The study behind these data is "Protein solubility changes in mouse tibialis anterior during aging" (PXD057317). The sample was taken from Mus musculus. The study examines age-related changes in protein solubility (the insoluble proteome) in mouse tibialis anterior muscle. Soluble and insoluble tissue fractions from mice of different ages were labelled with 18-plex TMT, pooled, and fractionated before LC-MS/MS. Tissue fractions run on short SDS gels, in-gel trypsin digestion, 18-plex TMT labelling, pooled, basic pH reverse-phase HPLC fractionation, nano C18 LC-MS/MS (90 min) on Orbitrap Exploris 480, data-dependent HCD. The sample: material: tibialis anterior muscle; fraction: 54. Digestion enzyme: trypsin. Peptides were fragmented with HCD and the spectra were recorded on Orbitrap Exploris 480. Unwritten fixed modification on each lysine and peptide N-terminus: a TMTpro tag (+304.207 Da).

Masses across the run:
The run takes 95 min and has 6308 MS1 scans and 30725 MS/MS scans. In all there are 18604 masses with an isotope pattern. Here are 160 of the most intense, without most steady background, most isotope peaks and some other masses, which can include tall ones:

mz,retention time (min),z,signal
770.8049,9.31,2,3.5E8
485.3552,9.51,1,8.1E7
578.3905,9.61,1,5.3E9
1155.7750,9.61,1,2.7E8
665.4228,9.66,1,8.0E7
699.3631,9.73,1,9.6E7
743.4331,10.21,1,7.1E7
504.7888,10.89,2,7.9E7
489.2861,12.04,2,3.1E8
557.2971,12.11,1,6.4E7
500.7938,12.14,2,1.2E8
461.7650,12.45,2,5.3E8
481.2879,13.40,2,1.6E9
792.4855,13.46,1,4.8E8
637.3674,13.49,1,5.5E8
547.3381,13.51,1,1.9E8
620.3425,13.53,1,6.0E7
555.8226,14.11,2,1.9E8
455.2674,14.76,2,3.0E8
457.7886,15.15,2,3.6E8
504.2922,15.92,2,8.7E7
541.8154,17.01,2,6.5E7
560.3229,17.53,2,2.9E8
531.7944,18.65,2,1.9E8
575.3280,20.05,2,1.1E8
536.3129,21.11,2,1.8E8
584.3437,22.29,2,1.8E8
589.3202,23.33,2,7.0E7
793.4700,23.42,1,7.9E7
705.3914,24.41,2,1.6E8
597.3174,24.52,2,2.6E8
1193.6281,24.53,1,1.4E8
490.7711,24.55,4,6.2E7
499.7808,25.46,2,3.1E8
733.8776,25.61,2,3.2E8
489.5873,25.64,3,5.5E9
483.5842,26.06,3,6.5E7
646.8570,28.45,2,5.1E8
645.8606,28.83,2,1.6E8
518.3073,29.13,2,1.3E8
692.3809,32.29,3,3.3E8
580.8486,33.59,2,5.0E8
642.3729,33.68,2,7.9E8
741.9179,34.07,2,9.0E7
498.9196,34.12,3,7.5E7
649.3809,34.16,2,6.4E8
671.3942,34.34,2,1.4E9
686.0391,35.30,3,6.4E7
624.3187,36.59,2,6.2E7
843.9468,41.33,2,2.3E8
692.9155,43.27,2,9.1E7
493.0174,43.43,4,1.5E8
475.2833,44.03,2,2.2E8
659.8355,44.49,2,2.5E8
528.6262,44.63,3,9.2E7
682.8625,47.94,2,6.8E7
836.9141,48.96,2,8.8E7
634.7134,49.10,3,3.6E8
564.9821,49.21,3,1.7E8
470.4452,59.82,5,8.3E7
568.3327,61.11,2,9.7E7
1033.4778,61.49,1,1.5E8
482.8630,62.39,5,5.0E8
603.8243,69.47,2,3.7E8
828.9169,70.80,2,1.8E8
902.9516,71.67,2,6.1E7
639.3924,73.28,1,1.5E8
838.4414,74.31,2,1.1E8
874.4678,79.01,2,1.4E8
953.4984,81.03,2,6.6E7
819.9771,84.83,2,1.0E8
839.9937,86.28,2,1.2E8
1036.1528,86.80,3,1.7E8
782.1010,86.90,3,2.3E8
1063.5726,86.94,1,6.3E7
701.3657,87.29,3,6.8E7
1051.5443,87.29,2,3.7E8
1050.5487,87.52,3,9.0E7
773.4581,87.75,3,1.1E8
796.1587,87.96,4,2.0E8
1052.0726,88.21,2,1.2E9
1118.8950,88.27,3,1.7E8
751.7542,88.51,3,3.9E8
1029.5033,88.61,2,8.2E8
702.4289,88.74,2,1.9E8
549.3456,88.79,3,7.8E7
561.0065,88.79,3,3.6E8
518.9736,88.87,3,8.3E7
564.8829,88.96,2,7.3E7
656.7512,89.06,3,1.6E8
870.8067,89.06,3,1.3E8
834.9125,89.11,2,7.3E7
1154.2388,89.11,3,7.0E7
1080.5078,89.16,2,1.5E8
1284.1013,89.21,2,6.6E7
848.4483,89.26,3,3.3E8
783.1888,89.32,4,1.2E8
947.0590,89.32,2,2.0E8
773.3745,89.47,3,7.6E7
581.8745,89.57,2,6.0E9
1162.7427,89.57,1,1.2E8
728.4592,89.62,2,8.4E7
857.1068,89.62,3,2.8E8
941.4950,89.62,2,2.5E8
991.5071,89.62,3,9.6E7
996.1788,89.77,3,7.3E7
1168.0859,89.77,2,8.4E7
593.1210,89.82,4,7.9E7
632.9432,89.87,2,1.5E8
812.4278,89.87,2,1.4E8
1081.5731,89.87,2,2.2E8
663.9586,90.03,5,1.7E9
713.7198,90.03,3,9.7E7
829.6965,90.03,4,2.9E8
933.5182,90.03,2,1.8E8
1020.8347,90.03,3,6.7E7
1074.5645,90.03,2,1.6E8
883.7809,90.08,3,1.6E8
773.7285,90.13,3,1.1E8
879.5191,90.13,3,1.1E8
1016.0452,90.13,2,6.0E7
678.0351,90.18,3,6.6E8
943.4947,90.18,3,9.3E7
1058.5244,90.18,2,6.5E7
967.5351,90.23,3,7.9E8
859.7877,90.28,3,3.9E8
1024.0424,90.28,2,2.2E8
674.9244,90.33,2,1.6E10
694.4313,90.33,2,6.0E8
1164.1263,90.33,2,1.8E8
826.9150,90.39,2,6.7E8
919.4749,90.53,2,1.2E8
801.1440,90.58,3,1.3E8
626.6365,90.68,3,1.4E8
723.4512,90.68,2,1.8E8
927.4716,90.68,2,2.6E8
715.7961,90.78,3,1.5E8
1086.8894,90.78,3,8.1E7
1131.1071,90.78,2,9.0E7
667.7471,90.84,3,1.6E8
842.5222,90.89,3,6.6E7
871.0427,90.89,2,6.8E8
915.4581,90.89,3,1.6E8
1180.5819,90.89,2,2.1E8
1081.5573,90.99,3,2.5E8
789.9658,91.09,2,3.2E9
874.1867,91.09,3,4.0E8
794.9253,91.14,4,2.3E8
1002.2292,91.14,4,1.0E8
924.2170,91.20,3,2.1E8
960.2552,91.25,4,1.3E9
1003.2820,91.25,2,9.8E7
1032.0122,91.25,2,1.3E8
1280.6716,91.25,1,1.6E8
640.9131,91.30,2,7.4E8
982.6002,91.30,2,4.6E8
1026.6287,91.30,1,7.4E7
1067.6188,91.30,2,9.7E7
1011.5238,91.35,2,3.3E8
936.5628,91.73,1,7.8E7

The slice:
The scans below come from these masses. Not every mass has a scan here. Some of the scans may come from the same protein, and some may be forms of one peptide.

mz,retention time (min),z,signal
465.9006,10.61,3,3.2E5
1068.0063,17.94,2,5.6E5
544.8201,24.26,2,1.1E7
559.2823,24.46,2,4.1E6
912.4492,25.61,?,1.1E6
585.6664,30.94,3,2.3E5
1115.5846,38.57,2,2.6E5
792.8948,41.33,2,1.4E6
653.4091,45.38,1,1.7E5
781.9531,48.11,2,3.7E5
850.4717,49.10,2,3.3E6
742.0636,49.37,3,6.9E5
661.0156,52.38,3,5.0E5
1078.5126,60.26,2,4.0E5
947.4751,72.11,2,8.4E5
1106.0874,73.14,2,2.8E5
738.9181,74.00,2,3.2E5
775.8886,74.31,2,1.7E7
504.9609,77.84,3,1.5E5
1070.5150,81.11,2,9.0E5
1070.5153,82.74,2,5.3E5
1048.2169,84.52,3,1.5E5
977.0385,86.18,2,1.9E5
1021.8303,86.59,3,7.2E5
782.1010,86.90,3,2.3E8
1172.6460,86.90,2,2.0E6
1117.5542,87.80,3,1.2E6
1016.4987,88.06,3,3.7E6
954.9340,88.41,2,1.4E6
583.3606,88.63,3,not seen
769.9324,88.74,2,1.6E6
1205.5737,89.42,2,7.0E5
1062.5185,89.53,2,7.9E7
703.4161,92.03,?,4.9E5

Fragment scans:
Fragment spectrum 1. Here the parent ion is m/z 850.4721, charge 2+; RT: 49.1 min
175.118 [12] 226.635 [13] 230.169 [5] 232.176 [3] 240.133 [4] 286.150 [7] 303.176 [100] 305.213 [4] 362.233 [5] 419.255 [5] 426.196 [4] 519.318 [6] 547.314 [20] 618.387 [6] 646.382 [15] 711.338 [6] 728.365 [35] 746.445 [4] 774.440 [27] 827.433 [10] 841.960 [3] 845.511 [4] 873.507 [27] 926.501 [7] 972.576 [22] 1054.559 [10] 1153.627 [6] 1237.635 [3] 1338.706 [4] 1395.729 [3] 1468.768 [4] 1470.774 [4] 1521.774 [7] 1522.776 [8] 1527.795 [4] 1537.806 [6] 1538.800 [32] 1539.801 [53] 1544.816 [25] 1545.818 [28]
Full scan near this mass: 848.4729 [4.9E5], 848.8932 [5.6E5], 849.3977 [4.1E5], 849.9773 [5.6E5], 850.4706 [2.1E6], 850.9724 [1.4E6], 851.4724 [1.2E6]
Fragment matches: y1+ (175.12) | y2+ (303.18) | y7+ (728.37) | y8+ (827.43) | y9+ (926.50) | y10+ (1054.56) | y11+ (1153.63) | y13+ (1338.71) | b1+ (362.23) | b2+ (419.26) | b3+ (547.31) | b4+ (646.38) | b5+ (774.44) | b6+ (873.51) | b7+ (972.58) | y2-NH3+ (286.15) | y7-NH3+ (711.34) | a3+ (519.32) | a4+ (618.39) | a5+ (746.45) | a6+ (845.51) | p-NH3++ (841.96) | PAA internal (240.13) | PAAAD internal (426.20) | whole tag (305.21)
Leading candidate: GGQVQVVPAAADQR
Estimated confidence: 99%
Competing matches: -
Protein: Tenascin XB (Tnxb, A0A5F8MPH8)

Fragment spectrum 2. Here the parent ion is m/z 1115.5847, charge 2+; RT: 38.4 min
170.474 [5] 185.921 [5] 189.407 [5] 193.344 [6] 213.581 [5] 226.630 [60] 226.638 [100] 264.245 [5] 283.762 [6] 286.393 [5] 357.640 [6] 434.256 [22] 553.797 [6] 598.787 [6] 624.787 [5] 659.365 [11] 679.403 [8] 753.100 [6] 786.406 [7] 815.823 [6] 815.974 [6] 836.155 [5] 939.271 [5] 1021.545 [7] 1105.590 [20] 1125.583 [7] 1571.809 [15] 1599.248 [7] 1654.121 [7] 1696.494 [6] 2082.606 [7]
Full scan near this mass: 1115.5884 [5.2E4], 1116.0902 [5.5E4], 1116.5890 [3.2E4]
Fragment matches: y5+ (679.40) | y11+ (1105.59) | y16+ (1571.81) | y16++ (786.41) | b1+ (434.26) | b3+ (659.37) | b8+ (1125.58)
Leading candidate: EPQPSGPQPSGGAGGGGGK
Estimated confidence: 60%
Competing matches: -
Protein: Mitochondrial inner membrane m-AAA protease component AFG3L2 (Afg3l2, Q8JZQ2), if the peptide is right

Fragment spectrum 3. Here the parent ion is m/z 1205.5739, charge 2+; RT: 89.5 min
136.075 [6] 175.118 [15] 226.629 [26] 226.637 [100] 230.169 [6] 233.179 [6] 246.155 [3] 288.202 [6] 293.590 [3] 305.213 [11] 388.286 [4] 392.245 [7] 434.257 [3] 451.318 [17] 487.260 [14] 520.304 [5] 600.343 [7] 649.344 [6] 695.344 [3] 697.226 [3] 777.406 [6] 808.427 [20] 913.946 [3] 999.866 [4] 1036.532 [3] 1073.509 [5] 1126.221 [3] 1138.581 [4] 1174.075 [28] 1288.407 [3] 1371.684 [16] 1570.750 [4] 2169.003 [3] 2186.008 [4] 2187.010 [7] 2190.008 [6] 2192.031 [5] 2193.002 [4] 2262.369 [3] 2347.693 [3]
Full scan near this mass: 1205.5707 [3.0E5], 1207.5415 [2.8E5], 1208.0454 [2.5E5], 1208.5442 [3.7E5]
Fragment matches: y1+ (175.12) | y2+ (246.16) | y6+ (695.34) | y7+ (808.43) | y9+ (1036.53) | y12+ (1371.68) | b1+ (392.25) | b2+ (520.30) | b3+ (649.34) | b4+ (777.41) | Y immonium (136.08) | whole tag (305.21)
Leading candidate: SQEQM[Oxidation]DSFTLDINTAYAR
Estimated confidence: 99%
Competing matches: -
Protein: MICOS complex subunit Mic60 (Immt, Q8CAQ8)

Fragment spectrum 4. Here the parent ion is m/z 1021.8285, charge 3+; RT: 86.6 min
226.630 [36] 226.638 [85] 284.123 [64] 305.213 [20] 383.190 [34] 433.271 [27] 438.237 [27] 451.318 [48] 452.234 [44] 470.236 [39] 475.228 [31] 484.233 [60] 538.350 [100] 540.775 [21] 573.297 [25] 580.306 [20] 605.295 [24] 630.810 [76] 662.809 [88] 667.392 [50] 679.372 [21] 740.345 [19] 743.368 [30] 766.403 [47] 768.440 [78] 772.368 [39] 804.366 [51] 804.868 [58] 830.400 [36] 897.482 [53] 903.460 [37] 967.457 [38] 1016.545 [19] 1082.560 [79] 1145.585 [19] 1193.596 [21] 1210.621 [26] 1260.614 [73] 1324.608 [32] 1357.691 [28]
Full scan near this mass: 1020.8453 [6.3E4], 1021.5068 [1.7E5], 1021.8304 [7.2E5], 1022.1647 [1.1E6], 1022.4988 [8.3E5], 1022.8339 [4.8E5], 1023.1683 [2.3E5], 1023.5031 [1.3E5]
Fragment matches: y1+ (451.32) | y2+ (538.35) | y3+ (667.39) | y4+ (768.44) | y5+ (897.48) | y7+ (1082.56) | y8+ (1210.62) | y9+ (1357.69) | b1+ (433.27) | b2+ (580.31) | b3+ (743.37) | b4+ (830.40) | b5+ (967.46) | b5++ (484.23) | b6++ (540.78) | b7++ (605.30) | b8+ (1324.61) | b8++ (662.81) | b11++ (804.37) | y8-NH3+ (1193.60) | b3-CH4SO+ (679.37) | b4-CH4SO+ (766.40) | b5-CH4SO+ (903.46) | b5-H2O++ (475.23) | b6-CH4SO+ (1016.55) | b7-CH4SO+ (1145.59) | b8-CH4SO+ (1260.61) | PGE internal (284.12) | PGEV internal (383.19) | whole tag (305.21) | b11++ iso1 (804.87)
Leading candidate: QM[Oxidation]YSHIEDPGEVFQGQETESK
Estimated confidence: 99%
Competing matches: -
Protein: Isoform 3 of Titin (Ttn, A2ASS6-3)

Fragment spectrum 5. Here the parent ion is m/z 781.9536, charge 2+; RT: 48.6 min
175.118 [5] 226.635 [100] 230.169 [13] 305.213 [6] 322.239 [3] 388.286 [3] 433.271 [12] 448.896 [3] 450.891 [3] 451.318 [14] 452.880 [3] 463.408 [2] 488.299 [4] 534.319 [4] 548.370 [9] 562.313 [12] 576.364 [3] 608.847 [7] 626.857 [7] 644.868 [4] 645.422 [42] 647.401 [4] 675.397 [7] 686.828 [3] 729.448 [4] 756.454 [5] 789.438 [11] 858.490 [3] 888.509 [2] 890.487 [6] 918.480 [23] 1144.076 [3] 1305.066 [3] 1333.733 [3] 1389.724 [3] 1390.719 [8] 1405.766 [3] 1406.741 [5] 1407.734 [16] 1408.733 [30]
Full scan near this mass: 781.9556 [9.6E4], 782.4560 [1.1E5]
Fragment matches: y1+ (451.32) | y2+ (548.37) | y3+ (645.42) | y5+ (888.51) | b1+ (433.27) | b2+ (562.31) | b3+ (675.40) | b4+ (789.44) | b5+ (918.48) | y4-H2O+ (756.45) | a2+ (534.32) | a3+ (647.40) | a5+ (890.49) | whole tag (305.21)
Leading candidate: QELNEPPK
Estimated confidence: 99%
Competing matches: -
Protein: PDZ and LIM domain protein 1 (Pdlim1, O70400)

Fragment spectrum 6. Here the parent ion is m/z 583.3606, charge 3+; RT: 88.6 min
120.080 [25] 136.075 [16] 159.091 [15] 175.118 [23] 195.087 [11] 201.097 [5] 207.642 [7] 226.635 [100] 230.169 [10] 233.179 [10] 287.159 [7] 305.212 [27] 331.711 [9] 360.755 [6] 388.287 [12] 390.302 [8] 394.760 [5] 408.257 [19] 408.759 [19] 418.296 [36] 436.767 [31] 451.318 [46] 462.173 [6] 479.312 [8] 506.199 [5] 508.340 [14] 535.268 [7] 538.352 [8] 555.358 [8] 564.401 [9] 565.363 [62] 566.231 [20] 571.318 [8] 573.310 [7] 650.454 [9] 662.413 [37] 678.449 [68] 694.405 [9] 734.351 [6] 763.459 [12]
Fragment matches: y1+ (451.32) | y2+ (508.34) | y4+ (662.41) | y4++ (331.71) | y5+ (763.46) | b1+ (418.30) | b2+ (565.36) | b3+ (678.45) | b4++ (408.26) | b5++ (436.77) | a1+ (390.30) | a3+ (650.45) | HG internal (195.09) | F immonium (120.08) | whole tag (305.21) | b4++ iso1 (408.76)
Leading candidate: LFLHGITPGGK
Estimated confidence: 99%
Competing matches: -
Protein: Tenascin XB (Tnxb, A0A5F8MPH8)

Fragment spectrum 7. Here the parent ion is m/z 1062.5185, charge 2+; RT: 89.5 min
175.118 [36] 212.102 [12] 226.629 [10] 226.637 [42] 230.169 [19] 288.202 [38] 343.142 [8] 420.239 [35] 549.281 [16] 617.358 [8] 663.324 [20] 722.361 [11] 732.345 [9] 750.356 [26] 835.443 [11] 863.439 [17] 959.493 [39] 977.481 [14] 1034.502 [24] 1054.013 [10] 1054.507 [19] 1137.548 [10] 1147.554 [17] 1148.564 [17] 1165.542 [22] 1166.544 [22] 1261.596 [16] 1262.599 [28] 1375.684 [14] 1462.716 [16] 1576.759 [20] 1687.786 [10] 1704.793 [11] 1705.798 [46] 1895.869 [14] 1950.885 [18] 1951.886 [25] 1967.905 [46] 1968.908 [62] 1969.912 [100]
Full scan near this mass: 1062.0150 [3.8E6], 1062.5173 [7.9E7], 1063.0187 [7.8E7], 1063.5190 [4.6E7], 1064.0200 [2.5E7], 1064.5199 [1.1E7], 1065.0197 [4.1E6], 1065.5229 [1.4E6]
Fragment matches: y1+ (175.12) | y2+ (288.20) | y5+ (617.36) | y8+ (959.49) | y10+ (1147.55) | y11+ (1261.60) | y15+ (1704.79) | b1+ (420.24) | b2+ (549.28) | b3+ (663.32) | b4+ (750.36) | b5+ (863.44) | b6+ (977.48) | b7+ (1034.50) | b8+ (1165.54) | b9+ (1262.60) | y13-H2O++ (722.36) | b4-H2O+ (732.35) | a5+ (835.44) | a8+ (1137.55) | p-NH3++ (1054.01) | PN internal (212.10) | MPN internal (343.14) | p-NH3++ iso1 (1054.51) | y10+ iso1 (1148.56) | b8+ iso1 (1166.54)
Leading candidate: DENSINGMPNMTVELR
Estimated confidence: 99%
Competing matches: -
Protein: Glycogen debranching enzyme (Agl, F8VPN4)

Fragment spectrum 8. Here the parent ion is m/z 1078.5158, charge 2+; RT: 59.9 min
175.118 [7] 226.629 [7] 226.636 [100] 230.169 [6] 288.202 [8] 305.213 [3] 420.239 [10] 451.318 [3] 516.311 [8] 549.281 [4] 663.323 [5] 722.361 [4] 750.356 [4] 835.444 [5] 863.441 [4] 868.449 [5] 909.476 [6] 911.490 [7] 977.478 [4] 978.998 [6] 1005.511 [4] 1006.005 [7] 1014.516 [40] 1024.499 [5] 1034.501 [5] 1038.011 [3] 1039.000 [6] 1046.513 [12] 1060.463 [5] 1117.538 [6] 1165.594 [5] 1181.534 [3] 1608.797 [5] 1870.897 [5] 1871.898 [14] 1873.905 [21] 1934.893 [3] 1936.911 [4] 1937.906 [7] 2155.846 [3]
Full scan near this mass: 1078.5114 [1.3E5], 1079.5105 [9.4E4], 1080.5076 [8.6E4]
Compared with scan 7, this peptide measures about 31.99 Da heavier. Shared peaks include scan 7's b2+, b3+, b4+, b5+, b6+, b7+, y1+ and y2+.
Fragment matches: y1+ (175.12) | y2+ (288.20) | y4+ (516.31) | b1+ (420.24) | b2+ (549.28) | b3+ (663.32) | b4+ (750.36) | b5+ (863.44) | b6+ (977.48) | b7+ (1034.50) | b8+ (1181.53) | y8-CH4SO+ (911.49) | b8-CH4SO+ (1117.54) | a4+ (722.36) | a5+ (835.44) | p-CH4SO++ (1046.51) | whole tag (305.21)
Leading candidate: DENSINGM[Oxidation]PNM[Oxidation]TVELR
Estimated confidence: 99%
Competing matches: -
Protein: Glycogen debranching enzyme (Agl, F8VPN4)

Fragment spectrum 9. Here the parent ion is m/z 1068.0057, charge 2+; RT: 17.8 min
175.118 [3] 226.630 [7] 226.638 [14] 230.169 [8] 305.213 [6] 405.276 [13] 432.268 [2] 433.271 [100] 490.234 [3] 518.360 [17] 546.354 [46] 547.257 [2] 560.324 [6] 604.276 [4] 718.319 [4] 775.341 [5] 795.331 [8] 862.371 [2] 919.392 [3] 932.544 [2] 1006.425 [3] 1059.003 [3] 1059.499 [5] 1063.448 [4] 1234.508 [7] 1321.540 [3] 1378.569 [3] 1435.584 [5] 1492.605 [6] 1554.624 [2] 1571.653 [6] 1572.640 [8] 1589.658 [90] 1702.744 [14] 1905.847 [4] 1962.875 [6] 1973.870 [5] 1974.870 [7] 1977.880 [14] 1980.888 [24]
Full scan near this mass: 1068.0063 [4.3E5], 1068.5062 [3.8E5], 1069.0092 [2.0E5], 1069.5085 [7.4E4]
Fragment matches: y1+ (175.12) | y6+ (490.23) | y7+ (547.26) | y8+ (604.28) | y10+ (718.32) | y11+ (775.34) | y12+ (862.37) | y13+ (919.39) | y14+ (1006.43) | y15+ (1063.45) | y18+ (1234.51) | y19+ (1321.54) | y20+ (1378.57) | y21+ (1435.58) | y22+ (1492.61) | y23+ (1589.66) | y23++ (795.33) | b1+ (433.27) | b2+ (546.35) | y23-H2O+ (1571.65) | y23-NH3+ (1572.64) | a1+ (405.28) | a2+ (518.36) | p-H2O++ (1059.00) | p-NH3++ (1059.50) | whole tag (305.21)
Leading candidate: QIPGGGSGGGGSGSGGGGGGSGGGR
Estimated confidence: 99%
Competing matches: -
Protein: Signal recognition particle subunit SRP68 (Srp68, Q8BMA6)

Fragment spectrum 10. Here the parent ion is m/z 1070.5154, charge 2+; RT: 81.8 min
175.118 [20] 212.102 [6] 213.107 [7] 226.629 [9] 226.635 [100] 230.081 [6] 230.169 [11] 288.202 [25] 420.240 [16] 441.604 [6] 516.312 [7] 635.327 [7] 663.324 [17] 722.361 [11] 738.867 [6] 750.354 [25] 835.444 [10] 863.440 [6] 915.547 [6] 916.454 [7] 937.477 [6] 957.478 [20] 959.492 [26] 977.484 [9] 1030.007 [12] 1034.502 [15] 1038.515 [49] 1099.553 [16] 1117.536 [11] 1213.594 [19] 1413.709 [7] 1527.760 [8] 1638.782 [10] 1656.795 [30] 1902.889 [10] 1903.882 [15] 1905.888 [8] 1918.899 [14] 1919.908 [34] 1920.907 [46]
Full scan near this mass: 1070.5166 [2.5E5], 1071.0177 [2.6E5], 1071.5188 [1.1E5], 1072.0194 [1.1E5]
Relative to scan 8, this peptide measures about 16.00 Da lighter. The peaks in common include that scan's b3+, b4+, b5+, b6+, b7+, y1+, y2+ and y4+.
Fragment matches: y1+ (175.12) | y2+ (288.20) | y4+ (516.31) | y8+ (959.49) | b1+ (420.24) | b3+ (663.32) | b4+ (750.35) | b5+ (863.44) | b6+ (977.48) | b7+ (1034.50) | y10-CH4SO+ (1099.55) | y11-CH4SO+ (1213.59) | y13-CH4SO+ (1413.71) | y14-CH4SO+ (1527.76) | y15-CH4SO+ (1656.80) | b8-CH4SO+ (1117.54) | a3+ (635.33) | a4+ (722.36) | a5+ (835.44) | p-CH4SO++ (1038.52)
Leading candidate: DENSINGM[Oxidation]PNMTVELR
Estimated confidence: 95%
Competing matches: -
Protein: Glycogen debranching enzyme (Agl, F8VPN4)

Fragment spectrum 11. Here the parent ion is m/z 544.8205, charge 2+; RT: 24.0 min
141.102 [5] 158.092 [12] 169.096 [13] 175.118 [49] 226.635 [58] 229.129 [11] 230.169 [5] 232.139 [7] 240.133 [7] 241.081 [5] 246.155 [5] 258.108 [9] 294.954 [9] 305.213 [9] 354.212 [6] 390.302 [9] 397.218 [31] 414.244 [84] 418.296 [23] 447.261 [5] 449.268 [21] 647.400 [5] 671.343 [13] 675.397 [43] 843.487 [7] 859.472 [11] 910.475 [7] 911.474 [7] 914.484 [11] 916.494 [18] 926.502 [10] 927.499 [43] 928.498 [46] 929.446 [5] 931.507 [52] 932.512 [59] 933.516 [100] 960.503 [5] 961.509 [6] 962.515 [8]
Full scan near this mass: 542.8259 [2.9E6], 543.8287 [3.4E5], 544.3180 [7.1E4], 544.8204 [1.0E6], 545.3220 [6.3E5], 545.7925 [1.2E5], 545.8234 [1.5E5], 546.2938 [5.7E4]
Fragment matches: y1+ (175.12) | y2+ (246.16) | y4+ (414.24) | y6+ (671.34) | b1+ (418.30) | b3+ (675.40) | b5+ (843.49) | y1-NH3+ (158.09) | y2-NH3+ (229.13) | y4-NH3+ (397.22) | a1+ (390.30) | a3+ (647.40) | PAA internal (240.13) | whole tag (305.21)
Leading candidate: LQEPAAR
Estimated confidence: 75%
Competing matches: -
Protein: Acyl-Coenzyme A dehydrogenase family, member 12 (Acad12, D3Z7X0), if the peptide is right

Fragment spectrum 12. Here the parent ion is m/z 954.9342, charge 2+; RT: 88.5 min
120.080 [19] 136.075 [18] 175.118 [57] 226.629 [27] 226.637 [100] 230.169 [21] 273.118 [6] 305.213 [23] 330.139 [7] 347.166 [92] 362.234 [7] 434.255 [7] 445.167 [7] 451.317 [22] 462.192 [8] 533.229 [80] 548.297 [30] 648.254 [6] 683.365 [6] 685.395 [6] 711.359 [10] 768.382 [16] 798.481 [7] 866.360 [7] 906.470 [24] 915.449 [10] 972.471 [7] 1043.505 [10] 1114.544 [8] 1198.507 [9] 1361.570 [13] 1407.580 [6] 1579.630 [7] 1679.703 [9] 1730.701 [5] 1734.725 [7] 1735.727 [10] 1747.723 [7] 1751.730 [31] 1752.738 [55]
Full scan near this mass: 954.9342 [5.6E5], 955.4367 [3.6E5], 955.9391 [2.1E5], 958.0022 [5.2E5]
Fragment matches: y1+ (175.12) | y3+ (347.17) | y4+ (462.19) | y5+ (533.23) | y6+ (648.25) | y8+ (866.36) | y12+ (1198.51) | y13+ (1361.57) | b1+ (362.23) | b3+ (548.30) | b4+ (711.36) | b5+ (768.38) | b6+ (915.45) | b7+ (972.47) | b8+ (1043.51) | b9+ (1114.54) | y2-NH3+ (273.12) | y3-NH3+ (330.14) | y4-NH3+ (445.17) | a4+ (683.37) | F immonium (120.08) | Y immonium (136.08) | whole tag (305.21)
Leading candidate: GGEYGFGAAFDADGDR
Estimated confidence: 99%
Competing matches: -
Protein: Phosphoglucomutase-like protein 5 (Pgm5, Q8BZF8)

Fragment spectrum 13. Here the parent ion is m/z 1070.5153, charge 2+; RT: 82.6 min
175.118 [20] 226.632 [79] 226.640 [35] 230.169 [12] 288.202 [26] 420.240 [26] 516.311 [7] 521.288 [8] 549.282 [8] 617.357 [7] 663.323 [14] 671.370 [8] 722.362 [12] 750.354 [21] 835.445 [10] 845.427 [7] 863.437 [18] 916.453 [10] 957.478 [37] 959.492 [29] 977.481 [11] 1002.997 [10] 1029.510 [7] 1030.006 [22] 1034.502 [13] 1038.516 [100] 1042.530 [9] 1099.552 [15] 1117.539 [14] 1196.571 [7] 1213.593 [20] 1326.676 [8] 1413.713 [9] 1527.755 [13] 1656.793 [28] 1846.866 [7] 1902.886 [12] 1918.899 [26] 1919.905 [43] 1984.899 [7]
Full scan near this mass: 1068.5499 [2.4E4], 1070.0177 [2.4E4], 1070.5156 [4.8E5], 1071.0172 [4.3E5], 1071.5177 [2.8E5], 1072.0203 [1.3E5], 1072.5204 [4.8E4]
The same precursor as scan 10. Recurring here: scan 10's b4+, b5+, b6+, b7+, y1+, y2+, y4+ and y8+.
Fragment matches: y1+ (175.12) | y2+ (288.20) | y4+ (516.31) | y5+ (617.36) | y8+ (959.49) | b1+ (420.24) | b2+ (549.28) | b3+ (663.32) | b4+ (750.35) | b5+ (863.44) | b6+ (977.48) | b7+ (1034.50) | y9-CH4SO+ (1042.53) | y10-CH4SO+ (1099.55) | y11-CH4SO+ (1213.59) | y12-CH4SO+ (1326.68) | y13-CH4SO+ (1413.71) | y14-CH4SO+ (1527.76) | y15-CH4SO+ (1656.79) | b5-H2O+ (845.43) | b8-CH4SO+ (1117.54) | a2+ (521.29) | a4+ (722.36) | a5+ (835.45) | p-CH4SO++ (1038.52)
Leading candidate: DENSINGM[Oxidation]PNMTVELR
Estimated confidence: 98%
Competing matches: -
Protein: Glycogen debranching enzyme (Agl, F8VPN4)

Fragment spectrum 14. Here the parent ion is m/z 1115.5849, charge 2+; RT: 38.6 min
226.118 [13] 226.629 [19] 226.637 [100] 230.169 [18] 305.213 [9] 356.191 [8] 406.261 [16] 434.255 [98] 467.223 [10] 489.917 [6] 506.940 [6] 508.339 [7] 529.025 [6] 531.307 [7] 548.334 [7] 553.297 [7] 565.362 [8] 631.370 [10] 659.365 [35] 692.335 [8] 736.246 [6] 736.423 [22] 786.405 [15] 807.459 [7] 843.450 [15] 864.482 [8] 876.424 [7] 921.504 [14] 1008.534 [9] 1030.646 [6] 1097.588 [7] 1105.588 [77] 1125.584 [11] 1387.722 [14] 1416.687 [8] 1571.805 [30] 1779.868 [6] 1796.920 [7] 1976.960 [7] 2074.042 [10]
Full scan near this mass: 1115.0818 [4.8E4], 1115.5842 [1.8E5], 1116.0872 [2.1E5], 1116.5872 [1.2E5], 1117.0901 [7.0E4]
Fragment matches: y2+ (508.34) | y3+ (565.36) | y6+ (736.42) | y7+ (807.46) | y8+ (864.48) | y9+ (921.50) | y10+ (1008.53) | y11+ (1105.59) | y11++ (553.30) | y14+ (1387.72) | y16+ (1571.81) | y16++ (786.41) | y18+ (1796.92) | b1+ (434.26) | b2+ (531.31) | b3+ (659.37) | b5+ (843.45) | b8+ (1125.58) | y3-NH3+ (548.33) | a1+ (406.26) | a3+ (631.37) | a8+ (1097.59) | PQ internal (226.12) | PQPSG internal (467.22) | whole tag (305.21)
Leading candidate: EPQPSGPQPSGGAGGGGGK
Estimated confidence: 99%
Competing matches: -
Protein: Mitochondrial inner membrane m-AAA protease component AFG3L2 (Afg3l2, Q8JZQ2)

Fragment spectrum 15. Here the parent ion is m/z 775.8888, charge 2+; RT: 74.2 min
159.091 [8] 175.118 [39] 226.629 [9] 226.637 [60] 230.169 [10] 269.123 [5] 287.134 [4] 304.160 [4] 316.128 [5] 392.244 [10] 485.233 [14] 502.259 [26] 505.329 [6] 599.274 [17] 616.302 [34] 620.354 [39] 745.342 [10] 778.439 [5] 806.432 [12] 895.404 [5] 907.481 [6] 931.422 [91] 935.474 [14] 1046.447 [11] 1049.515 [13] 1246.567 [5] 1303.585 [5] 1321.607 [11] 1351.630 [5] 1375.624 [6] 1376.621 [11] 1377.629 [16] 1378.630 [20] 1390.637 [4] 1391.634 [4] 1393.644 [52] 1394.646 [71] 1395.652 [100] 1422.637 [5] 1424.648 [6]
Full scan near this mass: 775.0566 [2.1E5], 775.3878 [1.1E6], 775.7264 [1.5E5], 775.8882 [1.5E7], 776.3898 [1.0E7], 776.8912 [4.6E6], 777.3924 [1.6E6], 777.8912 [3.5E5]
Fragment matches: y1+ (175.12) | y2+ (304.16) | y4+ (502.26) | y5+ (616.30) | y6+ (745.34) | y7+ (931.42) | y8+ (1046.45) | b1+ (392.24) | b2+ (505.33) | b3+ (620.35) | b4+ (806.43) | b5+ (935.47) | b6+ (1049.52) | y2-NH3+ (287.13) | y4-NH3+ (485.23) | y5-NH3+ (599.27) | a4+ (778.44) | a5+ (907.48) | WE internal (316.13) | W immonium (159.09)
Leading candidate: SLDWENPTER
Estimated confidence: 99%
Competing matches: -
Protein: Glycogen debranching enzyme (Agl, F8VPN4)

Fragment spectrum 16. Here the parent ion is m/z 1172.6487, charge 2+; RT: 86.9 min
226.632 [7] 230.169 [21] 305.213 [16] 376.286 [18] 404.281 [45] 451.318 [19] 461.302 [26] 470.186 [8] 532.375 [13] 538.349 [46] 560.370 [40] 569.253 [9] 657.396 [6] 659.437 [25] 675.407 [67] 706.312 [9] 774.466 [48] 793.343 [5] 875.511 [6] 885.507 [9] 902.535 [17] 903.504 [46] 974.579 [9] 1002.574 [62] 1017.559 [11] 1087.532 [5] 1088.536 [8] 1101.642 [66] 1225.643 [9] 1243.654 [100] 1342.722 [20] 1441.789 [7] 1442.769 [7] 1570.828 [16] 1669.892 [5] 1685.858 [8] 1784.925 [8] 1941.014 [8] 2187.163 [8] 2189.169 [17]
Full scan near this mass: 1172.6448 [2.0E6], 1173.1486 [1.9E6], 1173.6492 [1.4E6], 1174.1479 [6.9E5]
Fragment matches: y1+ (451.32) | y2+ (538.35) | y3+ (675.41) | y5+ (902.54) | y6+ (1017.56) | y8+ (1243.65) | y9+ (1342.72) | y10+ (1441.79) | y12+ (1685.86) | y13+ (1784.93) | y15+ (1941.01) | b1+ (404.28) | b2+ (461.30) | b3+ (560.37) | b4+ (659.44) | b5+ (774.47) | b6+ (903.50) | b7+ (1002.57) | b8+ (1101.64) | b11+ (1442.77) | b12+ (1570.83) | b13+ (1669.89) | y3-H2O+ (657.40) | y8-H2O+ (1225.64) | a1+ (376.29) | a3+ (532.38) | a6+ (875.51) | a7+ (974.58) | PEDQ internal (470.19) | PEDQV internal (569.25) | PEDQVH internal (706.31) | whole tag (305.21)
Leading candidate: VGVVDEVVPEDQVHSK
Estimated confidence: 99%
Competing matches: -
Protein: Enoyl-CoA delta isomerase 1, mitochondrial (Eci1, P42125)

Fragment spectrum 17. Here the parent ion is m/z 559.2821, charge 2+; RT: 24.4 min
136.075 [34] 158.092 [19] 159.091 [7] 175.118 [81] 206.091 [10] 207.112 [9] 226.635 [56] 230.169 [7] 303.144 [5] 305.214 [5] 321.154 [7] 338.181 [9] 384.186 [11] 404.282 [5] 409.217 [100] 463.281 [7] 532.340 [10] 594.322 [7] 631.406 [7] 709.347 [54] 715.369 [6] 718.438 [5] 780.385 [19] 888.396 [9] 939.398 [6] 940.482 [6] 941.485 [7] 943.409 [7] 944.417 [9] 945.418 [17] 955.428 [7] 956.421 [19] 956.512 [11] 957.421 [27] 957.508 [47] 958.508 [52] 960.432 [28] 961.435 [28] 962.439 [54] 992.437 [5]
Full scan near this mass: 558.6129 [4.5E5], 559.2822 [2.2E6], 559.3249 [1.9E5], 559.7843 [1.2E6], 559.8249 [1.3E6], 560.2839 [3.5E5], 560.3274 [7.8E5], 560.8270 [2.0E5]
Fragment matches: y1+ (175.12) | y2+ (338.18) | y3+ (409.22) | b2+ (463.28) | b3+ (594.32) | b4+ (709.35) | b5+ (780.39) | y1-NH3+ (158.09) | y2-NH3+ (321.15) | Y immonium (136.08) | whole tag (305.21)
Leading candidate: GTMDAYR
Estimated confidence: 99%
Competing matches: -
Protein: Putative mitochondrial transporter UCP3 (Ucp3, P56501)

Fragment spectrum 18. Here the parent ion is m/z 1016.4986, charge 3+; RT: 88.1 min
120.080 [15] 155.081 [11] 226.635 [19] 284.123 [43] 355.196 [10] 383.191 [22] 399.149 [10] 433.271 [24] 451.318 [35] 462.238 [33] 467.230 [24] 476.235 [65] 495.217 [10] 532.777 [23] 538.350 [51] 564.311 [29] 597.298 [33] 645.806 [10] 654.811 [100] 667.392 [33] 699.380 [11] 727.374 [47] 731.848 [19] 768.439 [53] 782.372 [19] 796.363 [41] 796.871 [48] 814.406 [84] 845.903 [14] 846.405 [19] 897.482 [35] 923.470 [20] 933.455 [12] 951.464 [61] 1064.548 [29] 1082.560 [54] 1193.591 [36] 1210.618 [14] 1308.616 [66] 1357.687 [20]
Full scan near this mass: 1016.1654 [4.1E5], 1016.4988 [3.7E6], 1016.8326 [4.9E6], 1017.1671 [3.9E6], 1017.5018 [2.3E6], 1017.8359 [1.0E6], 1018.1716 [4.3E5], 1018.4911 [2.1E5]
Compared with scan 4, the neutral mass is about 15.99 Da lighter. Recurring here: scan 4's y1+, y2+, y3+, y4+, y5+, y7+, y8+ and y9+. Shifted by that mass, divided by the ion's charge: that scan's b2+ to 564.31, b3+ to 727.37, b4+ to 814.41, b5+ to 951.46, b5++ to 476.24.
Fragment matches: y1+ (451.32) | y2+ (538.35) | y3+ (667.39) | y4+ (768.44) | y5+ (897.48) | y7+ (1082.56) | y8+ (1210.62) | y9+ (1357.69) | b1+ (433.27) | b2+ (564.31) | b3+ (727.37) | b4+ (814.41) | b5+ (951.46) | b5++ (476.24) | b6+ (1064.55) | b6++ (532.78) | b7+ (1193.59) | b7++ (597.30) | b8+ (1308.62) | b8++ (654.81) | b10++ (731.85) | b11++ (796.36) | b12++ (845.90) | b5-H2O+ (933.46) | b5-H2O++ (467.23) | b8-H2O++ (645.81) | a3+ (699.38) | a5+ (923.47) | PG internal (155.08) | PGE internal (284.12) | PGEV internal (383.19) | EDPG internal (399.15) | HIED internal (495.22) | F immonium (120.08) | b11++ iso1 (796.87) | b12++ iso1 (846.41)
Leading candidate: QMYSHIEDPGEVFQGQETESK
Estimated confidence: 99%
Competing matches: -
Protein: Isoform 3 of Titin (Ttn, A2ASS6-3)

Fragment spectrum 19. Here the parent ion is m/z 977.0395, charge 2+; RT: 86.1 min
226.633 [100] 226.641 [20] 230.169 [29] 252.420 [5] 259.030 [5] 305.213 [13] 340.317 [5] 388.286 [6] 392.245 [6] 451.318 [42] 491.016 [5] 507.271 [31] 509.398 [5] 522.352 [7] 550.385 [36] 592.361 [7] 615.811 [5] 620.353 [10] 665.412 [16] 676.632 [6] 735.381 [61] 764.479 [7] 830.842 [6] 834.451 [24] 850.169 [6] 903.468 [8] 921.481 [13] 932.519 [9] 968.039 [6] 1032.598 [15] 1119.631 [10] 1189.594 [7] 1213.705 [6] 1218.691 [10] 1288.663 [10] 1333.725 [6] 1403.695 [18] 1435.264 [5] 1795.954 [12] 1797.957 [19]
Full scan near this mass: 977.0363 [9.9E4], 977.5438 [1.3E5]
Fragment matches: y1+ (451.32) | y2+ (550.39) | y3+ (665.41) | y4+ (764.48) | y7+ (1032.60) | y8+ (1119.63) | y9+ (1218.69) | y10+ (1333.73) | b1+ (392.25) | b2+ (507.27) | b3+ (620.35) | b4+ (735.38) | b5+ (834.45) | b6+ (921.48) | b9+ (1189.59) | b10+ (1288.66) | b11+ (1403.70) | b6-H2O+ (903.47) | a3+ (592.36) | p-H2O++ (968.04) | whole tag (305.21)
Leading candidate: SDIDVSGPNVDVK
Estimated confidence: 99%
Competing matches: -
Protein: AHNAK nucleoprotein (Ahnak, E9Q616)

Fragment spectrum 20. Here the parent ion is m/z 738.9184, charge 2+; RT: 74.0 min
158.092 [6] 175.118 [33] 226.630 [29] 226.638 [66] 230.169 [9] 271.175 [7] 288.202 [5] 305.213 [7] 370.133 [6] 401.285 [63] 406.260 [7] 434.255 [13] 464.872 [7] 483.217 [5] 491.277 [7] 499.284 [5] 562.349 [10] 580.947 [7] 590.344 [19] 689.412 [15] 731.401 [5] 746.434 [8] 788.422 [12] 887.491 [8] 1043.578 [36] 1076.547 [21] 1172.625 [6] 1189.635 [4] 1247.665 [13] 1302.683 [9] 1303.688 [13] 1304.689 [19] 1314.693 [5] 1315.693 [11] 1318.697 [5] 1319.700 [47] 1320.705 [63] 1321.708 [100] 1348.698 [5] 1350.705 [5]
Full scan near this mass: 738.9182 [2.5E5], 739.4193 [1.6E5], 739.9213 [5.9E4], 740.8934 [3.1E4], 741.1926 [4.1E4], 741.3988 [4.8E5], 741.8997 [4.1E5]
Fragment matches: y1+ (175.12) | y2+ (288.20) | y3+ (401.29) | y7+ (731.40) | y8+ (788.42) | y9+ (887.49) | y11+ (1043.58) | b1+ (434.26) | b2+ (491.28) | b3+ (590.34) | b4+ (689.41) | b5+ (746.43) | b9+ (1076.55) | b10+ (1189.64) | y1-NH3+ (158.09) | y2-NH3+ (271.18) | y4-NH3+ (499.28) | a1+ (406.26) | a3+ (562.35) | whole tag (305.21)
Leading candidate: EGVVGGSADLIR
Estimated confidence: 99%
Competing matches: -
Protein: Ral guanine nucleotide dissociation stimulator-like 2 (Rgl2, Q61193)

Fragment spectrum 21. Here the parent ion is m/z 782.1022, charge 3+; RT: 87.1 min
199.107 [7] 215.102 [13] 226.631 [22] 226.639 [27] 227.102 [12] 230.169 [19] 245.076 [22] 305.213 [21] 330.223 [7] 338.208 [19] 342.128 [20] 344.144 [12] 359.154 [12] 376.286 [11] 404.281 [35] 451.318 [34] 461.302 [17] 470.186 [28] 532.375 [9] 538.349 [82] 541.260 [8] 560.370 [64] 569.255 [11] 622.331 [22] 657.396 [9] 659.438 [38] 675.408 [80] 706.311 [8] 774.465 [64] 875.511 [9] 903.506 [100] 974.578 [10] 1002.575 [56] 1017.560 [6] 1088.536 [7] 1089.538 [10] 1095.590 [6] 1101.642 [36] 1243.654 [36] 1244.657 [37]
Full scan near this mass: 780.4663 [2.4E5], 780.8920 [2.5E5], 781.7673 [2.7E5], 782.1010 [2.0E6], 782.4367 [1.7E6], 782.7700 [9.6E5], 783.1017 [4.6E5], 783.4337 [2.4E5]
Same neutral mass as scan 16, at another charge and at about the same time. Recurring here: that scan's b6+, b7+, b8+, y1+, y2+, y3+, y6+ and y8+.
Fragment matches: y1+ (451.32) | y2+ (538.35) | y3+ (675.41) | y3++ (338.21) | y6+ (1017.56) | y8+ (1243.65) | y8++ (622.33) | b1+ (404.28) | b2+ (461.30) | b3+ (560.37) | b4+ (659.44) | b5+ (774.47) | b6+ (903.51) | b7+ (1002.58) | b8+ (1101.64) | y3-H2O+ (657.40) | a1+ (376.29) | a3+ (532.38) | a6+ (875.51) | a7+ (974.58) | PE-CO internal (199.11) | VD internal (215.10) | PE internal (227.10) | DE internal (245.08) | PED internal (342.13) | VDE internal (344.14) | PEDQ internal (470.19) | PEDQV internal (569.26) | PEDQVH internal (706.31) | whole tag (305.21) | y8+ iso1 (1244.66)
Leading candidate: VGVVDEVVPEDQVHSK
Estimated confidence: 99%
Competing matches: -
Protein: Enoyl-CoA delta isomerase 1, mitochondrial (Eci1, P42125)

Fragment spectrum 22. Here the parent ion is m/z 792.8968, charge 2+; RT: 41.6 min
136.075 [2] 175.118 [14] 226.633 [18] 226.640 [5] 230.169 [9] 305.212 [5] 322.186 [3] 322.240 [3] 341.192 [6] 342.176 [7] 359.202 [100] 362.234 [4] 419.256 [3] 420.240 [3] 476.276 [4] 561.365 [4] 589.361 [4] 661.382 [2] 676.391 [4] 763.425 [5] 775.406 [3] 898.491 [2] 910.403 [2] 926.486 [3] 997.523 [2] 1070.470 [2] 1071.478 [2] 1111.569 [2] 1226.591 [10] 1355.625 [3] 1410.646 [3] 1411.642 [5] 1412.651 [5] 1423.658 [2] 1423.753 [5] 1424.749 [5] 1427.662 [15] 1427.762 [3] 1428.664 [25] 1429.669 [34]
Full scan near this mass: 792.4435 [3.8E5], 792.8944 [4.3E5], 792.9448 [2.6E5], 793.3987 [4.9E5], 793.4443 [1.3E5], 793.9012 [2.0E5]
Fragment matches: y1+ (175.12) | y3+ (359.20) | b1+ (362.23) | b2+ (419.26) | b3+ (476.28) | b4+ (589.36) | b5+ (676.39) | b6+ (763.43) | b7+ (926.49) | b8+ (997.52) | b9+ (1111.57) | b10+ (1226.59) | y3-H2O+ (341.19) | y3-NH3+ (342.18) | a4+ (561.37) | a7+ (898.49) | Y immonium (136.08) | whole tag (305.21)
Leading candidate: GGGISSYANDPSR
Estimated confidence: 99%
Competing matches: -
Protein: Ectonucleoside triphosphate diphosphohydrolase 2 (Entpd2, O55026)

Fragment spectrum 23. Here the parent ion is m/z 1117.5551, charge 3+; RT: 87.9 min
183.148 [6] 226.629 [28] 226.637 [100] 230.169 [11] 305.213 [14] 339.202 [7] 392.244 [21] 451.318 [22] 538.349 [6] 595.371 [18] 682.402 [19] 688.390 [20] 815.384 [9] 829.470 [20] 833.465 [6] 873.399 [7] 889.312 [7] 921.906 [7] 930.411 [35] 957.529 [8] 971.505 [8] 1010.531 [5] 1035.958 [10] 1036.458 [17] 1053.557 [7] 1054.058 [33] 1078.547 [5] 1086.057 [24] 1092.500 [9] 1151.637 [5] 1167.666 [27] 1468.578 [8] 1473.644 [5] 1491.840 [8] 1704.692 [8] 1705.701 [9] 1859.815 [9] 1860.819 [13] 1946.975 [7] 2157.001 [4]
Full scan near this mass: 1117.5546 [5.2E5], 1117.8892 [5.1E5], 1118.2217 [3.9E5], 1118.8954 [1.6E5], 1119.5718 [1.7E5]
Fragment matches: y1+ (451.32) | y2+ (538.35) | y3+ (595.37) | y4+ (682.40) | y5+ (829.47) | y6+ (957.53) | y8+ (1167.67) | y11+ (1491.84) | b1+ (392.24) | b4+ (688.39) | b7+ (971.51) | b12++ (815.38) | b14+ (1859.82) | b14++ (930.41) | b16++ (1035.96) | b17++ (1092.50) | b14-NH3++ (921.91) | PIQ internal (339.20) | whole tag (305.21) | b16++ iso1 (1036.46) | b14+ iso1 (1860.82)
Leading candidate: SPAQPADREEEDDDPNLPIQFSGSK
Estimated confidence: 99%
Competing matches: -
Protein: Ubiquinol-cytochrome c reductase complex assembly factor 4 (Uqcc4, Q6RUT7)

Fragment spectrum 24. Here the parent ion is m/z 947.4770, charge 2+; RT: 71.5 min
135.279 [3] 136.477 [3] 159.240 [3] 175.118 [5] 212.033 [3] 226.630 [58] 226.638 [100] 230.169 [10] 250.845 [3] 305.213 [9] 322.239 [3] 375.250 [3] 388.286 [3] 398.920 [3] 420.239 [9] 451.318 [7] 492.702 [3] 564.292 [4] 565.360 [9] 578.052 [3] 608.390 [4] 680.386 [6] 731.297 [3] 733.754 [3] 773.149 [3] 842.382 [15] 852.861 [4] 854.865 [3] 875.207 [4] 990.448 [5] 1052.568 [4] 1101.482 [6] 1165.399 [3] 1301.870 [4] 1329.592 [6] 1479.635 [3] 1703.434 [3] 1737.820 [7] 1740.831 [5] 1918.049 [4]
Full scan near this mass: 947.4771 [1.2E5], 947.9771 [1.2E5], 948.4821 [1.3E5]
Fragment matches: y1+ (451.32) | y2+ (565.36) | y3+ (680.39) | y6+ (1052.57) | b1+ (420.24) | b3+ (564.29) | b5+ (842.38) | b7+ (1101.48) | b9+ (1329.59) | whole tag (305.21)
Leading candidate: DGSYDMQIDNK
Estimated confidence: 99%
Competing matches: -
Protein: Methylcrotonoyl-CoA carboxylase subunit alpha, mitochondrial (Mccc1, Q99MR8)

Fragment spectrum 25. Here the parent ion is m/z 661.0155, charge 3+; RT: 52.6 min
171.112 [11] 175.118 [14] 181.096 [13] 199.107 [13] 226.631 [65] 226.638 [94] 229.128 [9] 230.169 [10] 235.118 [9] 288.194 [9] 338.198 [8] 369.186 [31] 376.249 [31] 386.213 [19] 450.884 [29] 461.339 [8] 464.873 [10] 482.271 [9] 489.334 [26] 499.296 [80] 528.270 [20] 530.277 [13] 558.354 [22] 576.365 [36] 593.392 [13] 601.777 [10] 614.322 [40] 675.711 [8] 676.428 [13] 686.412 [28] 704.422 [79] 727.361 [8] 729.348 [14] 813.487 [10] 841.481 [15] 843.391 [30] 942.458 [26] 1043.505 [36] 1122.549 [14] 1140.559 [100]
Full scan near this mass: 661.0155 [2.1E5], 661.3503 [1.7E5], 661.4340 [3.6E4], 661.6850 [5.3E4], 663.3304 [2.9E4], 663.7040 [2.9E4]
Fragment matches: y1+ (175.12) | y3+ (386.21) | y4+ (499.30) | y5+ (614.32) | y6+ (729.35) | y7+ (843.39) | y8+ (942.46) | y9+ (1043.51) | y10+ (1140.56) | b1+ (376.25) | b2+ (489.33) | b3+ (576.37) | b4+ (704.42) | b5+ (841.48) | y3-NH3+ (369.19) | y4-NH3+ (482.27) | y10-H2O+ (1122.55) | b3-H2O+ (558.35) | b4-H2O+ (686.41) | a2+ (461.34) | a4+ (676.43) | a5+ (813.49) | PT-CO internal (171.11) | PT-H2O internal (181.10) | PT internal (199.11) | HP internal (235.12)
Leading candidate: ALSQHPTVNDDLPNR
Estimated confidence: 99%
Competing matches: -
Protein: Flavin-containing monooxygenase 5 (Fmo5, P97872)

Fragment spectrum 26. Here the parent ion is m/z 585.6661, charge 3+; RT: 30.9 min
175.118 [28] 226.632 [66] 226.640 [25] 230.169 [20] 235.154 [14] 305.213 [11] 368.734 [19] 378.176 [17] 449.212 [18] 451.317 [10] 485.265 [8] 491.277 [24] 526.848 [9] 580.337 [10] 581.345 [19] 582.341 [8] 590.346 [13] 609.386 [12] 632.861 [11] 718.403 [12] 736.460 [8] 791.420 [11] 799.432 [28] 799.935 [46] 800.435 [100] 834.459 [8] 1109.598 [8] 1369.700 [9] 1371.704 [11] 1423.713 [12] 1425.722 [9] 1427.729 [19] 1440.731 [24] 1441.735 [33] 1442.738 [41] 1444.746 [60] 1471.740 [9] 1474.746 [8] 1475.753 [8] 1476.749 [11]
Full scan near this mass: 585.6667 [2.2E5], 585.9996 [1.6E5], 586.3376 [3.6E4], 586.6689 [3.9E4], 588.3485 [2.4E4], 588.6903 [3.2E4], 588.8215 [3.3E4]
Fragment matches: y1+ (175.12) | y3+ (736.46) | y3++ (368.73) | y8++ (632.86) | b2+ (491.28) | b3+ (590.35) | b4+ (718.40) | y4-NH3+ (834.46) | whole tag (305.21)
Leading candidate: GEVQVSDKER
Estimated confidence: 80%
Competing matches: -
Protein: Ribosome maturation protein SBDS (Sbds, P70122), if the peptide is right

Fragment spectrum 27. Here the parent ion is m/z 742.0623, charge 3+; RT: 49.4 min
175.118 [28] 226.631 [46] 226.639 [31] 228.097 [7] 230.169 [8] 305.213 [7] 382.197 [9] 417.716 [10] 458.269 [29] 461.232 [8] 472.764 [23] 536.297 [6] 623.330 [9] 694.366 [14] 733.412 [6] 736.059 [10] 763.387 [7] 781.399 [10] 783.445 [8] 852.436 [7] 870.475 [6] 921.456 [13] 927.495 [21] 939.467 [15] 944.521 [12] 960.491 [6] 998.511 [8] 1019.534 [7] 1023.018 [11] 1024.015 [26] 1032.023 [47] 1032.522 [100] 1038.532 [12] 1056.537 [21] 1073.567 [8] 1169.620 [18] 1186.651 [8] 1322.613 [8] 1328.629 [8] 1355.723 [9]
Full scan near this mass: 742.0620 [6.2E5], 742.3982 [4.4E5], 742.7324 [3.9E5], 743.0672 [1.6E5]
Fragment matches: y1+ (175.12) | y4+ (458.27) | y9+ (944.52) | y9++ (472.76) | y10+ (1073.57) | y11+ (1186.65) | b3+ (536.30) | b4+ (623.33) | b5+ (694.37) | b6+ (781.40) | b7+ (852.44) | b8+ (939.47) | b9+ (1038.53) | y7-NH3+ (783.45) | y8-NH3+ (870.48) | y9-NH3+ (927.50) | y10-NH3+ (1056.54) | y11-NH3+ (1169.62) | y13-NH3+ (1355.72) | b6-H2O+ (763.39) | b8-H2O+ (921.46) | p-H2O+++ (736.06) | whole tag (305.21)
Leading candidate: GSSSASASVIEGSSVRPVSR
Estimated confidence: 99%
Competing matches: -
Protein: Unconventional myosin-XVIIIa (Myo18a, A0A4Y5WWJ7)

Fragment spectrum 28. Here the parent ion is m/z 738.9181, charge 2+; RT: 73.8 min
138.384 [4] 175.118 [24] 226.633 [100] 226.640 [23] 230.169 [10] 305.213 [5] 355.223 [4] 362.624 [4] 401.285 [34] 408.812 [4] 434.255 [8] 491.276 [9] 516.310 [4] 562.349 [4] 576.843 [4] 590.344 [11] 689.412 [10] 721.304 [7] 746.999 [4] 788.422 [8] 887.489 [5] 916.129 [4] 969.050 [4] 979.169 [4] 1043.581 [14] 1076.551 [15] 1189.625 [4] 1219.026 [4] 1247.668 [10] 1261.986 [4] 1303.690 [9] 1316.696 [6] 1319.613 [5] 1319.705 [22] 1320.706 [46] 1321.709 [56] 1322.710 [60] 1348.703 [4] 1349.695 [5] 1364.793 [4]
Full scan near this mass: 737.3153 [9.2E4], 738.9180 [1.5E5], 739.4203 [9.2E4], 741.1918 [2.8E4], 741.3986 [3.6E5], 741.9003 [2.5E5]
Same precursor as scan 20 and at about the same time. Recurring here: that scan's b4+, b9+, b10+, y1+, y3+, y8+, y9+ and y11+.
Fragment matches: y1+ (175.12) | y3+ (401.29) | y4+ (516.31) | y8+ (788.42) | y9+ (887.49) | y11+ (1043.58) | b1+ (434.26) | b2+ (491.28) | b3+ (590.34) | b4+ (689.41) | b9+ (1076.55) | b10+ (1189.63) | a3+ (562.35) | whole tag (305.21)
Leading candidate: EGVVGGSADLIR
Estimated confidence: 99%
Competing matches: -
Protein: Ral guanine nucleotide dissociation stimulator-like 2 (Rgl2, Q61193)

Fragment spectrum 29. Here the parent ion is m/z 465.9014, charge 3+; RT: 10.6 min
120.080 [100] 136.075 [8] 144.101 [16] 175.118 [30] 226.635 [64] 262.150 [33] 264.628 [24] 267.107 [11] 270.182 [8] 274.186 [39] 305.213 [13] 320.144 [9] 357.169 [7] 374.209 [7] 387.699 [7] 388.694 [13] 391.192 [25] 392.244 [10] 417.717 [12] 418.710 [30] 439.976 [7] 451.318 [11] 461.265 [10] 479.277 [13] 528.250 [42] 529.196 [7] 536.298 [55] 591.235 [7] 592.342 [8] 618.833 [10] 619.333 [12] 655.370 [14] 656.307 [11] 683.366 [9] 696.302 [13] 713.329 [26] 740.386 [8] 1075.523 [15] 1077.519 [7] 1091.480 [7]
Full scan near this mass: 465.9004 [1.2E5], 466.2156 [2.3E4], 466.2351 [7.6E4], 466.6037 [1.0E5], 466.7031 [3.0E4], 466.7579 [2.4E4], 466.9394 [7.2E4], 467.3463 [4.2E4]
Fragment matches: y1+ (175.12) | y2+ (262.15) | y3+ (391.19) | y4+ (528.25) | y4++ (264.63) | y5+ (656.31) | y6+ (713.33) | y6++ (357.17) | b1+ (392.24) | b2+ (479.28) | b3+ (536.30) | b4+ (683.37) | b5+ (740.39) | y5-NH3++ (320.14) | y6-NH3+ (696.30) | b2-H2O+ (461.27) | a4+ (655.37) | HE internal (267.11) | F immonium (120.08) | whole tag (305.21)
Leading candidate: SSGFGQHESR
Estimated confidence: 99%
Competing matches: -
Protein: Filaggrin-2 (FLG2, Q5D862, Homo sapiens), a common contaminant

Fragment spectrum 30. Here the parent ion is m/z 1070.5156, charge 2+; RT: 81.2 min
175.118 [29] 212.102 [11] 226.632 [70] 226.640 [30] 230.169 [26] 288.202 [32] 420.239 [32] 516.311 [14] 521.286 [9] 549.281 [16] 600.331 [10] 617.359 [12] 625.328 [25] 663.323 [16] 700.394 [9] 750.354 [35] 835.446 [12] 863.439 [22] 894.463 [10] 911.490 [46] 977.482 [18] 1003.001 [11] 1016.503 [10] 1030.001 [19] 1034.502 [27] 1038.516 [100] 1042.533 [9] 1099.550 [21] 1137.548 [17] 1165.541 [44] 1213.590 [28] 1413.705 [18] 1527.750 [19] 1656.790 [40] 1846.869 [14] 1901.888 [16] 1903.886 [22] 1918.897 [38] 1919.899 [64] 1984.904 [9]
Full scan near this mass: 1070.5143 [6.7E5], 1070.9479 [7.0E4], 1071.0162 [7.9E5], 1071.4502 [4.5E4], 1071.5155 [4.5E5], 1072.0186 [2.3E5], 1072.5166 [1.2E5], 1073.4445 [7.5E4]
The same precursor as scan 10. A modification may sit on another residue here, which would move the fragments between the two sites. Recurring here: scan 10's b3+, b4+, b5+, b6+, b7+, y1+, y2+ and y4+.
Fragment matches: y1+ (175.12) | y2+ (288.20) | y4+ (516.31) | y5+ (617.36) | b1+ (420.24) | b2+ (549.28) | b3+ (663.32) | b4+ (750.35) | b5+ (863.44) | b6+ (977.48) | b7+ (1034.50) | b8+ (1165.54) | y5-NH3+ (600.33) | y6-CH4SO+ (700.39) | y8-CH4SO+ (911.49) | y9-CH4SO+ (1042.53) | y10-CH4SO+ (1099.55) | y11-CH4SO+ (1213.59) | y13-CH4SO+ (1413.71) | y14-CH4SO+ (1527.75) | y15-CH4SO+ (1656.79) | b15-CH4SO+ (1901.89) | a2+ (521.29) | a5+ (835.45) | a8+ (1137.55) | p-CH4SO++ (1038.52)
Leading candidate: DENSINGMPNM[Oxidation]TVELR
Estimated confidence: 85%
Competing matches: DENSINGM[Oxidation]PNMTVELR (confidence 10%)
Protein: Glycogen debranching enzyme (Agl, F8VPN4)

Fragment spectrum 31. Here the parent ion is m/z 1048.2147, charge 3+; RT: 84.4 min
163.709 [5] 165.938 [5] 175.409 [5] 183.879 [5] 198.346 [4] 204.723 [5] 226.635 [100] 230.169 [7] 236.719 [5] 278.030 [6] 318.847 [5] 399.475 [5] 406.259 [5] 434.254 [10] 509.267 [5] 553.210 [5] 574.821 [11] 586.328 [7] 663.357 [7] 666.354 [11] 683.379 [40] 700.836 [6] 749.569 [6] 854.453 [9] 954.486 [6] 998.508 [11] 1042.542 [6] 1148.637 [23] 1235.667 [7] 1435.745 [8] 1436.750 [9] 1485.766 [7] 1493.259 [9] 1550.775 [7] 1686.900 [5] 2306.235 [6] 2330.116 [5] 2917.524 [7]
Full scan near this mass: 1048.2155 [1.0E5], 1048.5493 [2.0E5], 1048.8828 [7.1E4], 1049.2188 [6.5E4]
Fragment matches: y6+ (586.33) | y7+ (683.38) | y12+ (1148.64) | y12++ (574.82) | y13+ (1235.67) | y15+ (1435.75) | y16+ (1550.78) | b1+ (434.25) | b4+ (663.36) | b11++ (854.45) | b13++ (954.49) | y7-NH3+ (666.35) | a1+ (406.26) | p-NH3+++ (1042.54) | PPGLGS internal (509.27) | y15+ iso1 (1436.75)
Leading candidate: EAGTAPAKEEDEASPPSALPPGLGSR
Estimated confidence: 90%
Competing matches: -
Protein: MyBP-C slow (Mybpc1, G0YZM8)

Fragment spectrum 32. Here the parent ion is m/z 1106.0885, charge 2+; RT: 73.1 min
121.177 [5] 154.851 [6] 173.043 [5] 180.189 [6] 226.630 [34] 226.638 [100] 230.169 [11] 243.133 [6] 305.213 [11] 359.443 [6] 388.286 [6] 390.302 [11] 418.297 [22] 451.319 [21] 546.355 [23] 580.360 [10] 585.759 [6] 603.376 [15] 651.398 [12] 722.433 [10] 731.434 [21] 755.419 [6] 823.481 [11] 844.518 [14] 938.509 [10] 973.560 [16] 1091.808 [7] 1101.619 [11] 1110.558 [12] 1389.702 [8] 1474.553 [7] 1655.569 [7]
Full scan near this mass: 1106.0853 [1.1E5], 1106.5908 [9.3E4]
Fragment matches: y1+ (451.32) | y2+ (580.36) | y3+ (651.40) | y4+ (722.43) | y5+ (823.48) | y6+ (938.51) | y8+ (1110.56) | b1+ (418.30) | b2+ (546.36) | b3+ (603.38) | b4+ (731.43) | b5+ (844.52) | b6+ (973.56) | b7+ (1101.62) | a1+ (390.30) | LE internal (243.13) | whole tag (305.21)
Leading candidate: LQGQLEQGDDTAAEK
Estimated confidence: 99%
Competing matches: -
Protein: ATP-binding cassette sub-family F member 1 (Abcf1, Q6P542)

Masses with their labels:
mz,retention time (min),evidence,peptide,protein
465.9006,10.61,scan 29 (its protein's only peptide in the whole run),SSGFGQHESR,"FLG2 of Homo sapiens, a contaminant (rests on one peptide)"
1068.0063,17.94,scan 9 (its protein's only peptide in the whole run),QIPGGGSGGGGSGSGGGGGGSGGGR,Srp68 (rests on one peptide)
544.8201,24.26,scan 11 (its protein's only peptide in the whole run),LQEPAAR (uncertain),"Acad12, if the peptide is right (rests on one peptide)"
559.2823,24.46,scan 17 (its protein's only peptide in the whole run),GTMDAYR,Ucp3 (rests on one peptide)
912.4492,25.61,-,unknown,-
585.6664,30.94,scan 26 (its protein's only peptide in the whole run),GEVQVSDKER (uncertain),"Sbds, if the peptide is right (rests on one peptide)"
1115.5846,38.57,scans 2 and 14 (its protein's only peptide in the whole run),EPQPSGPQPSGGAGGGGGK,Afg3l2 (rests on one peptide)
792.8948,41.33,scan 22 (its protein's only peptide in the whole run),GGGISSYANDPSR,Entpd2 (rests on one peptide)
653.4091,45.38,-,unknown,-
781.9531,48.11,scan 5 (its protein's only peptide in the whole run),QELNEPPK,Pdlim1 (rests on one peptide)
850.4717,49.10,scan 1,GGQVQVVPAAADQR,Tnxb
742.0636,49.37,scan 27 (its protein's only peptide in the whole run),GSSSASASVIEGSSVRPVSR,Myo18a (rests on one peptide)
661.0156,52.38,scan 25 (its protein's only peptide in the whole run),ALSQHPTVNDDLPNR,Fmo5 (rests on one peptide)
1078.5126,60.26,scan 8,DENSINGM[Oxidation]PNM[Oxidation]TVELR,Agl
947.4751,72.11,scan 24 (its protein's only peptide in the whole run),DGSYDMQIDNK,Mccc1 (rests on one peptide)
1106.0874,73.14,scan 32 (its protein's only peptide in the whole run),LQGQLEQGDDTAAEK,Abcf1 (rests on one peptide)
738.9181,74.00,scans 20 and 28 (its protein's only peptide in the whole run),EGVVGGSADLIR,Rgl2 (rests on one peptide)
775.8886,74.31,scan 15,SLDWENPTER,Agl
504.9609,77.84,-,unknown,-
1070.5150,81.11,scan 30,DENSINGMPNM[Oxidation]TVELR (site uncertain),Agl
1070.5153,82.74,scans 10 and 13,DENSINGM[Oxidation]PNMTVELR,Agl
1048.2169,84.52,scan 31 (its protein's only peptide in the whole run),EAGTAPAKEEDEASPPSALPPGLGSR,Mybpc1 (rests on one peptide)
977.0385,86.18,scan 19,SDIDVSGPNVDVK,Ahnak
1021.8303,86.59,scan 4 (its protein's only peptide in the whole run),QM[Oxidation]YSHIEDPGEVFQGQETESK,Ttn (rests on one peptide)
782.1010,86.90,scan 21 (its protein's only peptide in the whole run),VGVVDEVVPEDQVHSK,Eci1 (rests on one peptide)
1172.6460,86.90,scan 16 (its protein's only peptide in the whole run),VGVVDEVVPEDQVHSK,Eci1 (rests on one peptide)
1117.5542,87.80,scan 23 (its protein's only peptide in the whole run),SPAQPADREEEDDDPNLPIQFSGSK,Uqcc4 (rests on one peptide)
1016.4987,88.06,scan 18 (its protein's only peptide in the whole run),QMYSHIEDPGEVFQGQETESK,Ttn (rests on one peptide)
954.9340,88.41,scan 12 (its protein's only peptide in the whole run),GGEYGFGAAFDADGDR,Pgm5 (rests on one peptide)
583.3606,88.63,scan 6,LFLHGITPGGK,Tnxb
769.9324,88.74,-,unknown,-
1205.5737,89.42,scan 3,SQEQM[Oxidation]DSFTLDINTAYAR,Immt
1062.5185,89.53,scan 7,DENSINGMPNMTVELR,Agl
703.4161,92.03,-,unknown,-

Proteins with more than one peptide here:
- Scans 1 and 6: 2 peptides of Tenascin XB (Tnxb, A0A5F8MPH8). These scans cover residues 1257-1267 and 3509-3522 of its 4356 residues.
- Scans 7, 8, 10, 13, 15 and 30: 2 peptides of Glycogen debranching enzyme (Agl, F8VPN4). These scans cover residues 64-73 and 792-807 of its 1532 residues.